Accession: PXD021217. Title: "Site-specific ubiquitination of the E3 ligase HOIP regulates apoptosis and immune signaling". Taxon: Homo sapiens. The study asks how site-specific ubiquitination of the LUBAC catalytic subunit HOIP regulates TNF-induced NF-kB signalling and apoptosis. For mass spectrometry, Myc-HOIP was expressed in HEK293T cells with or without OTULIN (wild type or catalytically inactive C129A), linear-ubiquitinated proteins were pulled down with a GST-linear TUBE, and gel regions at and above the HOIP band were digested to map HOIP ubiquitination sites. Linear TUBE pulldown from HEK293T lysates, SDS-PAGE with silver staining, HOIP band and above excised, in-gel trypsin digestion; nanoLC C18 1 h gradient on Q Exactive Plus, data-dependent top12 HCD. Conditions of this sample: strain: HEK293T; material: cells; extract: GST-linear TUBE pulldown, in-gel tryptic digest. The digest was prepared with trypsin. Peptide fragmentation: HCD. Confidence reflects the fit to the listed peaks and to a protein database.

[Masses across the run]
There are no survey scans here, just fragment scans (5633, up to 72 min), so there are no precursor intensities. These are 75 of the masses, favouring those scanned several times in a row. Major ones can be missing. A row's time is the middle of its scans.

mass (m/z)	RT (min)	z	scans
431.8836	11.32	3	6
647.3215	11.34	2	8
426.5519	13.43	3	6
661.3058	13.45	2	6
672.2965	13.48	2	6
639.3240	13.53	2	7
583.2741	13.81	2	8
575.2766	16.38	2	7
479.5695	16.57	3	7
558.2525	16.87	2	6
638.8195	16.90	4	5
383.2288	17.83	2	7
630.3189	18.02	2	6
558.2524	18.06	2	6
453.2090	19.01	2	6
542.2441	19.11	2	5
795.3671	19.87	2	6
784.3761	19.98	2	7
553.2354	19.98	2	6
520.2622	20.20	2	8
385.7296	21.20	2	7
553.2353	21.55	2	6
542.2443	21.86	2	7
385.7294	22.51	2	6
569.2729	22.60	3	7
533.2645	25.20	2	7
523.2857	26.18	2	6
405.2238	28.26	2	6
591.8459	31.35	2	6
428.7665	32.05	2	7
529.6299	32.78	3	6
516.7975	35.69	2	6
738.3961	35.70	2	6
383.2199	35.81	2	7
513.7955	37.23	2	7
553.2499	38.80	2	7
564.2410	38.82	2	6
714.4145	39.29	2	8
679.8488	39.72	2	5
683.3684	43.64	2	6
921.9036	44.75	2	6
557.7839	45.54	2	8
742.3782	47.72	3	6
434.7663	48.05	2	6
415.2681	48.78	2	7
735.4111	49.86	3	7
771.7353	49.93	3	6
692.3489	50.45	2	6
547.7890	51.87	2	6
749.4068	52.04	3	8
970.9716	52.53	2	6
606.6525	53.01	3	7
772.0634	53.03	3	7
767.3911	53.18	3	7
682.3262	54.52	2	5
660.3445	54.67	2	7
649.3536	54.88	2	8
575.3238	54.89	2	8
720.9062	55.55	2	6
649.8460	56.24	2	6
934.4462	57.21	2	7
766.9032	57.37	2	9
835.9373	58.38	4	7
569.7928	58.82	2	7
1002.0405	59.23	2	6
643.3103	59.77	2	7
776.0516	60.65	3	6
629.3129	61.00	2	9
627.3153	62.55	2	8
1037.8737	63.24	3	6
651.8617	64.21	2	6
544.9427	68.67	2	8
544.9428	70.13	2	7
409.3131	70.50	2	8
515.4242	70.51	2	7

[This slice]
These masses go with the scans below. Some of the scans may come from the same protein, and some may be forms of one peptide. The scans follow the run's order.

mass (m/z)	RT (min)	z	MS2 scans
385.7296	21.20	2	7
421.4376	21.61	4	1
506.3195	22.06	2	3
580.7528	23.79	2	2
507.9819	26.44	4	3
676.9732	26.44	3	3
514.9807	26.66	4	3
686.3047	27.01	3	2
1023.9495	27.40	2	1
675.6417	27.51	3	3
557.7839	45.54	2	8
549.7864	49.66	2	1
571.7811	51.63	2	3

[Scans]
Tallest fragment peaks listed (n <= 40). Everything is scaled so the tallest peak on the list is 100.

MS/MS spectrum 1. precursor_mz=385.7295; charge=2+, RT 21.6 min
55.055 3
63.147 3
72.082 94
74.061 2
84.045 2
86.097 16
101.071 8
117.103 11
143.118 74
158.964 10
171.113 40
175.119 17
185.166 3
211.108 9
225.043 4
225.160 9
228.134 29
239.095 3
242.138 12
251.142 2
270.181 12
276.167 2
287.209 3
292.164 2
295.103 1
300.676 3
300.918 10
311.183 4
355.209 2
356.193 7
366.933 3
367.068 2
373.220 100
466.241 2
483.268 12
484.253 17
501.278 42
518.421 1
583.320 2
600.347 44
Marked peaks: 175.12 (y1 +R), 276.17 (y2 +T), 373.22 (y3 +P), 501.28 (y4 +Q), 251.14 (y4++), 600.35 (y5 +V), 300.68 (y5++), 171.11 (b2 +GL), 270.18 (b3 +V), 355.21 (y3-H2O), 356.19 (y3-NH3), 483.27 (y4-H2O), 484.25 (y4-NH3), 242.14 (y4-H2O++), 583.32 (y5-NH3), 292.16 (y5-NH3++), 143.12 (a2), 228.13 (internal VQ), 72.08 (immonium V), 74.06 (immonium T), 84.05 (immonium Q-NH3), 86.10 (immonium L/I), 101.07 (immonium Q)
Proposed peptide: GLVQPTR
Conf.: firm
Could also be: -
Source protein: Glutathione S-transferase class-mu 26 kDa isozyme (P08515, Schistosoma japonicum)

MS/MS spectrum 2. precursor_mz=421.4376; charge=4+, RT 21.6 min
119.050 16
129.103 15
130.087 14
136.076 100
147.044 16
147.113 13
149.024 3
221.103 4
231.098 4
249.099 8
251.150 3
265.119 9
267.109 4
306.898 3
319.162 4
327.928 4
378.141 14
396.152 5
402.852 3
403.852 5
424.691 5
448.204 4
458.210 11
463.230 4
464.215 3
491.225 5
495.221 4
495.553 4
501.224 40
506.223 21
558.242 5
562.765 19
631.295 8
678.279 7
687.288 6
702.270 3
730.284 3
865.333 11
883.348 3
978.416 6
Marked peaks: 147.11 (y1 +K), 319.16 (y3 +GD), 448.20 (y4 +E), 424.69 (y7++ +ERD), 506.22 (y8++ +Y), 562.77 (y9++ +L), 631.30 (y10++ +H), 464.22 (y11+++ +E), 129.10 (y1-H2O), 130.09 (y1-NH3), 265.12 (a2), 249.10 (internal EH-H2O), 251.15 (internal HL), 267.11 (internal EH), 378.14 (internal EEH-H2O), 396.15 (internal EEH), 136.08 (immonium Y)
Proposed peptide: YEEHLYERDEGDK
Conf.: firm
Could also be: -
Source protein: Glutathione S-transferase class-mu 26 kDa isozyme (P08515, Schistosoma japonicum)

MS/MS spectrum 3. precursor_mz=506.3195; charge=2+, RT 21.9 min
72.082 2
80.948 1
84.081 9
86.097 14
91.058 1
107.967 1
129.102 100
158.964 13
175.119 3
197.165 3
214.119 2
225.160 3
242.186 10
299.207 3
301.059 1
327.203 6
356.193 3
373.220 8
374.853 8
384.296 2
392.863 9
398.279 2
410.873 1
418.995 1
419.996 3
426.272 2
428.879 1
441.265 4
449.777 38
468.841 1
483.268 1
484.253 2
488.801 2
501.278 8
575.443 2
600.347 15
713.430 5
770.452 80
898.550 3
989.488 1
Relative to scan 1, this peptide measures about 241.18 Da heavier. Shared peaks include scan 1's y1, y3, y4 and y5.
Marked peaks: 175.12 (y1 +R), 373.22 (y3 +PT), 501.28 (y4 +Q), 600.35 (y5 +V), 713.43 (y6 +L), 770.45 (y7 +G), 898.55 (y8 +K), 449.78 (y8++), 242.19 (b2 +IK), 299.21 (b3 +G), 356.19 (y3-NH3), 483.27 (y4-H2O), 484.25 (y4-NH3), 441.27 (y8-NH3++), 225.16 (b2-NH3), 398.28 (internal KGLV), 72.08 (immonium V), 84.08 (immonium K-NH3), 86.10 (immonium L/I)
Proposed peptide: IKGLVQPTR
Conf.: firm
Could also be: -
Source protein: Glutathione S-transferase class-mu 26 kDa isozyme (P08515, Schistosoma japonicum)

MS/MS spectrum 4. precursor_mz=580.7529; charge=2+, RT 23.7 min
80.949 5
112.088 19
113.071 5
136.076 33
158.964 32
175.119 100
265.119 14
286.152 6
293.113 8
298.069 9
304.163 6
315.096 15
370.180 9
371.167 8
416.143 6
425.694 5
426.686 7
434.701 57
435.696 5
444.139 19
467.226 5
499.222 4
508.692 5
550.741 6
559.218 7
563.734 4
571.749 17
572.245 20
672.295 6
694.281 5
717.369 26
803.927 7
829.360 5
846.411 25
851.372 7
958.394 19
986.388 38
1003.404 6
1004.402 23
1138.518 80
Marked peaks: 175.12 (y1 +R), 304.16 (y2 +E), 467.23 (y3 +Y), 717.37 (y5 +HL), 846.41 (y6 +E), 499.22 (y7++ +E(+21.98)), 315.10 (b2 +YE(+21.98)), 444.14 (b3 +E), 694.28 (b5 +HL), 986.39 (b7 +YE), 286.15 (y2-H2O), 416.14 (a3), 958.39 (a7), 571.75 (prec-H2O++), 572.25 (prec-NH3++), 265.12 (internal YE-CO), 293.11 (internal YE), 112.09 (immonium R-NH3), 136.08 (immonium Y)
Proposed peptide: YEEHLYER with a sodium ion in place of a proton (+21.982 Da); the site is not settled
Conf.: good
Could also be: -
Source protein: Glutathione S-transferase class-mu 26 kDa isozyme (P08515, Schistosoma japonicum)

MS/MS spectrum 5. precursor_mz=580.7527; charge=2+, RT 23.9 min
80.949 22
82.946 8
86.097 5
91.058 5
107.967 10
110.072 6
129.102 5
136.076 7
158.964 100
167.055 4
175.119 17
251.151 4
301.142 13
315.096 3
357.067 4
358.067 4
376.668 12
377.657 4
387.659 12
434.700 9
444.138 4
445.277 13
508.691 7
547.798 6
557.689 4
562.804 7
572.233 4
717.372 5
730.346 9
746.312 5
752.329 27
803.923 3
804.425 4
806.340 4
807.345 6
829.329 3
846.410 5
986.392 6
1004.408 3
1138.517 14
Marked peaks: 175.12 (y1 +R), 717.37 (y5), 846.41 (y6 +E), 315.10 (b2 +YE(+21.98)), 444.14 (b3 +E), 986.39 (b7), 572.23 (prec-NH3++), 86.10 (immonium L/I), 110.07 (immonium H), 136.08 (immonium Y)
Proposed peptide: YEEHLYER with a sodium ion in place of a proton (+21.982 Da); the site is not settled
Conf.: speculative
Could also be: -
Source protein: Glutathione S-transferase class-mu 26 kDa isozyme (P08515, Schistosoma japonicum), if the peptide is right

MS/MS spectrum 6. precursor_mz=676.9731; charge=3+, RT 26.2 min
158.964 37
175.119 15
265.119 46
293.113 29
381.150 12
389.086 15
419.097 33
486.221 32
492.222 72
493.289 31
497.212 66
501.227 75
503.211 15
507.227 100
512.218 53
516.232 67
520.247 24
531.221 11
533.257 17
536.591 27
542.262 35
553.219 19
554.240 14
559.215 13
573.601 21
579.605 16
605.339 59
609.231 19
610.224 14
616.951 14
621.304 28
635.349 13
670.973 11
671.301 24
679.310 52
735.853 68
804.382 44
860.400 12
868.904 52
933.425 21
Compared with scan 2, this peptide measures about 346.18 Da heavier. Shifted by that mass, divided by the ion's charge: scan 2's y1 to 493.29 (y3 here), y8++ to 679.31 (y10++ here), y9++ to 735.85 (y11++ here), y10++ to 804.38 (y12++ here), y11+++ to 579.61 (y13+++ here).
Marked peaks: 175.12 (y1 +R), 493.29 (y3 +KW(+3.99)), 533.26 (y8++), 679.31 (y10++ +YE), 735.85 (y11++ +L), 804.38 (y12++ +H), 536.59 (y12+++), 868.90 (y13++ +E), 579.61 (y13+++), 933.43 (y14++ +E), 293.11 (b2 +YE), 559.22 (b4 +EH), 265.12 (a2), 531.22 (a4), 670.97 (prec-H2O+++), 671.30 (prec-NH3+++)
Proposed peptide: YEEHLYERDEGDKW(+3.99)R
Conf.: good
Could also be: -
Source protein: Glutathione S-transferase class-mu 26 kDa isozyme (P08515, Schistosoma japonicum)

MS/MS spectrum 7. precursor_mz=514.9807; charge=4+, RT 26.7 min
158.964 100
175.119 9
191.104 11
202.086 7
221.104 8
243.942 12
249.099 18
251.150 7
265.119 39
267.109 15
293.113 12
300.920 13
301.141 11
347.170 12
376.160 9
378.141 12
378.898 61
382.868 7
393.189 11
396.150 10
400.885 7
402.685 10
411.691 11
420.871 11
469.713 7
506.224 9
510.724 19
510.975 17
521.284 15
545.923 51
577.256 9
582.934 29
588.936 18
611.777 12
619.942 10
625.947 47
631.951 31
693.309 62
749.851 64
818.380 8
Compared with scan 6, the neutral mass is about 28.00 Da heavier. Shared peaks include scan 6's b2 and y1. Moved by the same mass, divided by the ion's charge: that scan's y3 to 521.28, y10++ to 693.31, y11++ to 749.85, y12++ to 818.38, y12+++ to 545.92.
Marked peaks: 175.12 (y1 +R), 393.19 (y2 +W(+31.99)), 521.28 (y3 +K), 347.17 (y5++ +GD), 411.69 (y6++ +E), 611.78 (y9++ +ERD), 693.31 (y10++ +Y), 749.85 (y11++ +L), 818.38 (y12++ +H), 545.92 (y12+++), 588.94 (y13+++ +E), 631.95 (y14+++ +E), 293.11 (b2 +YE), 376.16 (y2-NH3), 402.69 (y6-H2O++), 265.12 (a2), 510.72 (prec-NH3++++), 249.10 (internal EH-H2O), 251.15 (internal HL), 267.11 (internal EH), 378.14 (internal EEH-H2O), 396.15 (internal EEH), 510.98 (prec-NH3++++ M+1)
Proposed peptide: YEEHLYERDEGDKW(+31.99)R
Conf.: good
Could also be: -
Source protein: Glutathione S-transferase class-mu 26 kDa isozyme (P08515, Schistosoma japonicum)

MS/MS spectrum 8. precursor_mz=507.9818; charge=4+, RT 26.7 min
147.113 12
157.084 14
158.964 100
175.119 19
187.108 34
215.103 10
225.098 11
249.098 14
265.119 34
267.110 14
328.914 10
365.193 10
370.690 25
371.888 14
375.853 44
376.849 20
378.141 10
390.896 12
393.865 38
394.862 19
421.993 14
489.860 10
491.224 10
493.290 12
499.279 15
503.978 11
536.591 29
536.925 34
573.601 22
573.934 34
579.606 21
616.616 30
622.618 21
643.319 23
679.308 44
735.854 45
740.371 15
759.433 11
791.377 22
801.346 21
Same neutral mass as scan 6, in a different charge state and at about the same time. Recurring here: scan 6's y1, y3, y10++, y11++, y12+++ and y13+++.
Marked peaks: 175.12 (y1 +R), 365.19 (y2 +W(+3.99)), 493.29 (y3 +K), 679.31 (y10++), 735.85 (y11++ +L), 536.59 (y12+++ +H), 579.61 (y13+++ +E), 622.62 (y14+++ +E), 265.12 (a2), 491.22 (internal GDKW(+3.99)), 536.93 (y12+++ M+1)
Proposed peptide: YEEHLYERDEGDKW(+3.99)R
Conf.: good
Could also be: -
Source protein: Glutathione S-transferase class-mu 26 kDa isozyme (P08515, Schistosoma japonicum)

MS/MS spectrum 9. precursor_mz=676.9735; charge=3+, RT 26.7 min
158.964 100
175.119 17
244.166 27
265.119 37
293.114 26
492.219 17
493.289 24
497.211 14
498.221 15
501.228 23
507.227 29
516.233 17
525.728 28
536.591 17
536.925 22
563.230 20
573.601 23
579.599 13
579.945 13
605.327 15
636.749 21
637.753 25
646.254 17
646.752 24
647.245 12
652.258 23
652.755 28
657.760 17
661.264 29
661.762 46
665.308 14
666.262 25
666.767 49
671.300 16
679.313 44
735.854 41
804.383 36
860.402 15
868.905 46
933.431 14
The same neutral mass as scan 8, in a different charge state and at about the same time. The peaks in common include that scan's y1, y3, y10++, y11++ and y12+++.
Marked peaks: 175.12 (y1 +R), 493.29 (y3 +KW(+3.99)), 679.31 (y10++), 735.85 (y11++ +L), 804.38 (y12++ +H), 536.59 (y12+++), 868.91 (y13++ +E), 933.43 (y14++ +E), 293.11 (b2 +YE), 265.12 (a2), 671.30 (prec-NH3+++), 536.93 (y12+++ M+1)
Proposed peptide: YEEHLYERDEGDKW(+3.99)R
Conf.: good
Could also be: -
Source protein: Glutathione S-transferase class-mu 26 kDa isozyme (P08515, Schistosoma japonicum)

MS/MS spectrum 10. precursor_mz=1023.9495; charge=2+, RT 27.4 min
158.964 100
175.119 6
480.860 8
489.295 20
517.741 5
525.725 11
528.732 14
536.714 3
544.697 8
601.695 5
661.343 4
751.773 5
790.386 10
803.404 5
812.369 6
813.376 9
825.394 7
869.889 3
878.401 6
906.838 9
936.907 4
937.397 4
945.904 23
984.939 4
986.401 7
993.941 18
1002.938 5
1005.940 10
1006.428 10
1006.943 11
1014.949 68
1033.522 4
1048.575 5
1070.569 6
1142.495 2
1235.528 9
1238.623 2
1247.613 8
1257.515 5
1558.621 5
Marked peaks: 175.12 (y1 +R), 489.30 (y3 +KW), 661.34 (y5 +GD), 790.39 (y6 +E), 986.40 (b7), 1142.50 (b8 +R), 1257.52 (b9 +D), 1558.62 (b12 +EGD), 936.91 (b14++ +KW), 1014.95 (prec-H2O++)
Proposed peptide: YEEHLYERDEGDKWR, carrying a sodium ion in place of a proton (+21.982 Da) at an undetermined site
Conf.: tentative
Could also be: -
Source protein: Glutathione S-transferase class-mu 26 kDa isozyme (P08515, Schistosoma japonicum), if the peptide is right

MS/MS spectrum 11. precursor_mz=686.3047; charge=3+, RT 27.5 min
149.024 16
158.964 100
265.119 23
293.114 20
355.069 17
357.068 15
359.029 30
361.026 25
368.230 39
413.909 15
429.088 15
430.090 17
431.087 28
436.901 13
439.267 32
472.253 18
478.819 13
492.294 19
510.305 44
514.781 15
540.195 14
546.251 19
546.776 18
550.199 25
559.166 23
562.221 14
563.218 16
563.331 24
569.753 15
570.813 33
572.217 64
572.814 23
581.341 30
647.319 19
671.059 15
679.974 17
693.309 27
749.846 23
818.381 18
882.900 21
Marked peaks: 693.31 (y10++), 749.85 (y11++ +L), 818.38 (y12++ +H), 882.90 (y13++ +E), 293.11 (b2 +YE), 265.12 (a2)
Proposed peptide: YEEHLYERDEGDKW(+31.99)R
Conf.: speculative
Could also be: -
Source protein: Glutathione S-transferase class-mu 26 kDa isozyme (P08515, Schistosoma japonicum), if the peptide is right

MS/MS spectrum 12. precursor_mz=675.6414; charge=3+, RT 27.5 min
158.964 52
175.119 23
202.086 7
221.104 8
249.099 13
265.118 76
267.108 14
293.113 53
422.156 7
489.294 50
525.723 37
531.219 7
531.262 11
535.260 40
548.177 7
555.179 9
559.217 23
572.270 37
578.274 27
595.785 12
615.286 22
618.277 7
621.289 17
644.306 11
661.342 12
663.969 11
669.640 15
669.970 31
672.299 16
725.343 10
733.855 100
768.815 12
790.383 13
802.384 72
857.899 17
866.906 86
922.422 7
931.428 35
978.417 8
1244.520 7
Relative to scan 6, this peptide measures about 4.00 Da lighter. Shared peaks include that scan's b2, b4 and y1. Moved by the same mass, divided by the ion's charge: scan 6's y3 to 489.29, y8++ to 531.26, y11++ to 733.86, y12++ to 802.38, y12+++ to 535.26.
Marked peaks: 175.12 (y1 +R), 489.29 (y3 +KW), 661.34 (y5 +GD), 790.38 (y6 +E), 531.26 (y8++ +RD), 595.79 (y9++ +E), 733.86 (y11++ +LY), 802.38 (y12++ +H), 535.26 (y12+++), 866.91 (y13++ +E), 578.27 (y13+++), 931.43 (y14++ +E), 621.29 (y14+++), 293.11 (b2 +YE), 422.16 (b3 +E), 559.22 (b4 +H), 672.30 (b5 +L), 768.82 (b12++), 725.34 (y11-NH3++), 857.90 (y13-H2O++), 922.42 (y14-H2O++), 265.12 (a2), 531.22 (a4), 644.31 (a5), 669.64 (prec-H2O+++), 669.97 (prec-NH3+++), 249.10 (internal EH-H2O), 267.11 (internal EH)
Proposed peptide: YEEHLYERDEGDKWR
Conf.: firm
Could also be: -
Source protein: Glutathione S-transferase class-mu 26 kDa isozyme (P08515, Schistosoma japonicum)

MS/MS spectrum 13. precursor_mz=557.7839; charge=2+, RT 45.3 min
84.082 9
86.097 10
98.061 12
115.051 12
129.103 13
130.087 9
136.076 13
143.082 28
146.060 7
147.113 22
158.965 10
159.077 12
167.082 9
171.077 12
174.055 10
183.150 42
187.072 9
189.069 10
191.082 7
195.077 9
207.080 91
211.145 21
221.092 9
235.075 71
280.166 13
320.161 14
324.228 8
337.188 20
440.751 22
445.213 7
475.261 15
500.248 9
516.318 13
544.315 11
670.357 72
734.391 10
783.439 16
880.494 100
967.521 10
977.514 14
Marked peaks: 147.11 (y1 +K), 337.19 (y2 +W(+3.99)), 500.25 (y3 +Y), 670.36 (y5 +LG), 783.44 (y6 +I), 880.49 (y7 +P), 440.75 (y7++), 967.52 (y8 +S), 235.08 (b2 +M(+15.99)S), 445.21 (b4 +PI), 129.10 (y1-H2O), 130.09 (y1-NH3), 320.16 (y2-NH3), 475.26 (y8-H2O++), 171.08 (b2-CH4SO), 207.08 (a2), 183.15 (internal PI-CO), 211.15 (internal PI), 221.09 (internal GY), 324.23 (internal PIL), 544.32 (internal PILGY), 734.39 (internal PILGYW(+3.99)), 84.08 (immonium K-NH3), 86.10 (immonium L/I), 136.08 (immonium Y)
Proposed peptide: M(+15.99)SPILGYW(+3.99)K
Conf.: good
Could also be: -
Source protein: Glutathione S-transferase class-mu 26 kDa isozyme (P08515, Schistosoma japonicum)

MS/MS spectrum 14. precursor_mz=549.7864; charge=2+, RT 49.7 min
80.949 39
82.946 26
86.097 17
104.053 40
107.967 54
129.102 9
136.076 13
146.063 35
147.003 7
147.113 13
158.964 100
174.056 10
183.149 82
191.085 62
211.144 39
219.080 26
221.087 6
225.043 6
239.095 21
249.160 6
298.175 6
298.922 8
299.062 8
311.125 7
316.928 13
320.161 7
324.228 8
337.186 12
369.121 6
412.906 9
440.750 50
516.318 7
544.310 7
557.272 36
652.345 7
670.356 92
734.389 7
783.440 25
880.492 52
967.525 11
Compared with scan 13, the neutral mass is about 16.00 Da lighter. Recurring here: that scan's y1, y2, y5, y6, y7, y7++ and y8. Shifted by that mass: that scan's b2 to 219.08.
Marked peaks: 147.11 (y1 +K), 337.19 (y2 +W(+3.99)), 557.27 (y4 +GY), 670.36 (y5 +L), 783.44 (y6 +I), 880.49 (y7 +P), 440.75 (y7++), 967.53 (y8 +S), 219.08 (b2 +MS), 129.10 (y1-H2O), 320.16 (y2-NH3), 191.09 (a2), 183.15 (internal PI-CO), 211.14 (internal PI), 298.18 (internal SPI), 324.23 (internal PIL), 544.31 (internal PILGY), 734.39 (internal PILGYW(+3.99)), 86.10 (immonium L/I), 104.05 (immonium M), 136.08 (immonium Y)
Proposed peptide: MSPILGYW(+3.99)K
Conf.: good
Could also be: -
Source protein: Glutathione S-transferase class-mu 26 kDa isozyme (P08515, Schistosoma japonicum)

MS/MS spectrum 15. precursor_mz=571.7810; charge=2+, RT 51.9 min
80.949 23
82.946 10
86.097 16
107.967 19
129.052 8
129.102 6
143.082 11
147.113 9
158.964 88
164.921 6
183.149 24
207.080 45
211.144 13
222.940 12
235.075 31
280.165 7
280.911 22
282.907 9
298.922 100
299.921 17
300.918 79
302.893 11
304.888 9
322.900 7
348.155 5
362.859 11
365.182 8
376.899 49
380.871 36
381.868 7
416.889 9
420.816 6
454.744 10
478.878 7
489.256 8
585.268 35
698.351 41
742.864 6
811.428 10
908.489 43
Relative to scan 13, the neutral mass is about 27.99 Da heavier. Recurring here: that scan's b2 and y1. Shifted by that mass, divided by the ion's charge: that scan's y2 to 365.18, y5 to 698.35, y6 to 811.43, y7 to 908.49, y7++ to 454.74.
Marked peaks: 147.11 (y1 +K), 365.18 (y2 +W(+31.99)), 585.27 (y4 +GY), 698.35 (y5 +L), 811.43 (y6 +I), 908.49 (y7 +P), 454.74 (y7++), 235.08 (b2 +M(+15.99)S), 129.10 (y1-H2O), 348.16 (y2-NH3), 489.26 (y8-H2O++), 207.08 (a2), 86.10 (immonium L/I)
Proposed peptide: M(+15.99)SPILGYW(+31.99)K
Conf.: good
Could also be: -
Source protein: Glutathione S-transferase class-mu 26 kDa isozyme (P08515, Schistosoma japonicum)

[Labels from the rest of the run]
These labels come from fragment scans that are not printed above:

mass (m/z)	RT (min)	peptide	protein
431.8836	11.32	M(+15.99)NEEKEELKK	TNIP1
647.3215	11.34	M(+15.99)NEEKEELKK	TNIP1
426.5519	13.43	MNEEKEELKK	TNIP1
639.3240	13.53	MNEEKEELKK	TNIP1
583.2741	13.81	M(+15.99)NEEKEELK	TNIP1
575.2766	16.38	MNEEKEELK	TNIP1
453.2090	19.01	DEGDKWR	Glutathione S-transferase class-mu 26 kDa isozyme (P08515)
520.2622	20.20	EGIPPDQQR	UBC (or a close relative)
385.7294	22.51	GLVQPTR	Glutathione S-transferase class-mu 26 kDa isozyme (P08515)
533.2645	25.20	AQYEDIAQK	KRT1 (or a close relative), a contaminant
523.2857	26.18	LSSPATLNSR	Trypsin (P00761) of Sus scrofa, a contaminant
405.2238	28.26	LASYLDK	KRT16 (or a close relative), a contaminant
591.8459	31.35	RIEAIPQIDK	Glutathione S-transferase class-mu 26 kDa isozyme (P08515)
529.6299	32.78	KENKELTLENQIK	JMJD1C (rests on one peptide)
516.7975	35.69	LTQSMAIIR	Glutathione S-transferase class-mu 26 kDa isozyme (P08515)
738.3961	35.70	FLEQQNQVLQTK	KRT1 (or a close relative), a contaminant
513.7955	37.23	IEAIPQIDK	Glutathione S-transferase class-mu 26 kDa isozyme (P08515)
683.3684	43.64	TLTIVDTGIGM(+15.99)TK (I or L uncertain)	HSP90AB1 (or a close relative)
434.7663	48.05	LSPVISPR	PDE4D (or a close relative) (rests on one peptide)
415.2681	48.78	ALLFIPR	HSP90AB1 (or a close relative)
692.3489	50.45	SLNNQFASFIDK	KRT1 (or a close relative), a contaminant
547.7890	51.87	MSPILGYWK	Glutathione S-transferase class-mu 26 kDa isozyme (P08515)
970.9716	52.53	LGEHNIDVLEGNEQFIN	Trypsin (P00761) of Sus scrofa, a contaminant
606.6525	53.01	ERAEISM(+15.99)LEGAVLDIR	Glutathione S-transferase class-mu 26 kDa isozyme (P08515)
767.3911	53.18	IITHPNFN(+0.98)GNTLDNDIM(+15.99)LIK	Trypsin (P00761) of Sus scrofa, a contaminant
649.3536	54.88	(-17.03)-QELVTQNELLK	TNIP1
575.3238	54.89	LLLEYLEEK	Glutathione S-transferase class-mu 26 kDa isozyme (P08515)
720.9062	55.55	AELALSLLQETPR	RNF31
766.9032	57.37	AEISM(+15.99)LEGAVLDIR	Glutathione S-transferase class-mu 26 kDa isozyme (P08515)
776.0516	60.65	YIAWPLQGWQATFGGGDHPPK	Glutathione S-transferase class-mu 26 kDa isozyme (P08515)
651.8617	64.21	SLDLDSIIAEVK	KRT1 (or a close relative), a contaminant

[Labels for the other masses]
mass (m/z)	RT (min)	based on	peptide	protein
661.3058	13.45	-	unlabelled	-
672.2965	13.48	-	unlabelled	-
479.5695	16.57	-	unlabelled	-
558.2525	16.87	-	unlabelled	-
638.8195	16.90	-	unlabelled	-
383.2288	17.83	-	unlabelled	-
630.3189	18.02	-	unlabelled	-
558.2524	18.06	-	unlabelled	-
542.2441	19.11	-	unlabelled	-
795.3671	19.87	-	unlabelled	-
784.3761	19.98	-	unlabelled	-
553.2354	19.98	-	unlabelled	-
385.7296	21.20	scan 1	GLVQPTR	Glutathione S-transferase class-mu 26 kDa isozyme (P08515)
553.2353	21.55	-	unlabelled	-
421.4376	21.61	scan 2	YEEHLYERDEGDK	Glutathione S-transferase class-mu 26 kDa isozyme (P08515)
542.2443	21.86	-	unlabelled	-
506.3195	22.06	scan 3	IKGLVQPTR	Glutathione S-transferase class-mu 26 kDa isozyme (P08515)
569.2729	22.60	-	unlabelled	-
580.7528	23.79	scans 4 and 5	YEEHLYER with a sodium ion in place of a proton (+21.982 Da) (unlocalised)	Glutathione S-transferase class-mu 26 kDa isozyme (P08515)
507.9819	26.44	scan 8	YEEHLYERDEGDKW(+3.99)R	Glutathione S-transferase class-mu 26 kDa isozyme (P08515)
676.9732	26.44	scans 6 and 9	YEEHLYERDEGDKW(+3.99)R	Glutathione S-transferase class-mu 26 kDa isozyme (P08515)
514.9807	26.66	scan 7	YEEHLYERDEGDKW(+31.99)R	Glutathione S-transferase class-mu 26 kDa isozyme (P08515)
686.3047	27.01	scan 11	YEEHLYERDEGDKW(+31.99)R (only a guess)	Glutathione S-transferase class-mu 26 kDa isozyme (P08515), if the peptide is right
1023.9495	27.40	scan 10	YEEHLYERDEGDKWR plus a sodium ion in place of a proton (+21.982 Da), site not determined (only a guess)	Glutathione S-transferase class-mu 26 kDa isozyme (P08515), if the peptide is right
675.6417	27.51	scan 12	YEEHLYERDEGDKWR	Glutathione S-transferase class-mu 26 kDa isozyme (P08515)
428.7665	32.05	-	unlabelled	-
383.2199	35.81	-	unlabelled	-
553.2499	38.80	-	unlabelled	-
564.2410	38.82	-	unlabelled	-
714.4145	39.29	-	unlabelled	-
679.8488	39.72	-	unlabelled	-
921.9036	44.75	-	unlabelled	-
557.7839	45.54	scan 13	M(+15.99)SPILGYW(+3.99)K	Glutathione S-transferase class-mu 26 kDa isozyme (P08515)
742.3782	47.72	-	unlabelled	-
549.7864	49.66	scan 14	MSPILGYW(+3.99)K	Glutathione S-transferase class-mu 26 kDa isozyme (P08515)
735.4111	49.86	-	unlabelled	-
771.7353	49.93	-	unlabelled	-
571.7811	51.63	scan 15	M(+15.99)SPILGYW(+31.99)K	Glutathione S-transferase class-mu 26 kDa isozyme (P08515)
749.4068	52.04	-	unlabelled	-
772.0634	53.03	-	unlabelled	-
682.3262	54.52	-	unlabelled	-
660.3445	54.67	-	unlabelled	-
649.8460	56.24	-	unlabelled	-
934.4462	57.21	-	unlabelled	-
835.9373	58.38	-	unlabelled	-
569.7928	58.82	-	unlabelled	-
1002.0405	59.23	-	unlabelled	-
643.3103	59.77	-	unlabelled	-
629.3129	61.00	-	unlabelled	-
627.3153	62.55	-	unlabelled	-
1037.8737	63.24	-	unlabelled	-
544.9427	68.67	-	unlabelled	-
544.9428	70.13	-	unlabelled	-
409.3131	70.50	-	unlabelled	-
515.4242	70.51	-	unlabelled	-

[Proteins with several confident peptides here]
- Scans 1, 2, 3, 4, 6, 7, 8, 9, 12, 13, 14 and 15: 6 peptides of Glutathione S-transferase class-mu 26 kDa isozyme (P08515, Schistosoma japonicum). These scans cover residues 1-18 and 28-42 of its 218 residues. Scans 5, 10 and 11 may belong here too.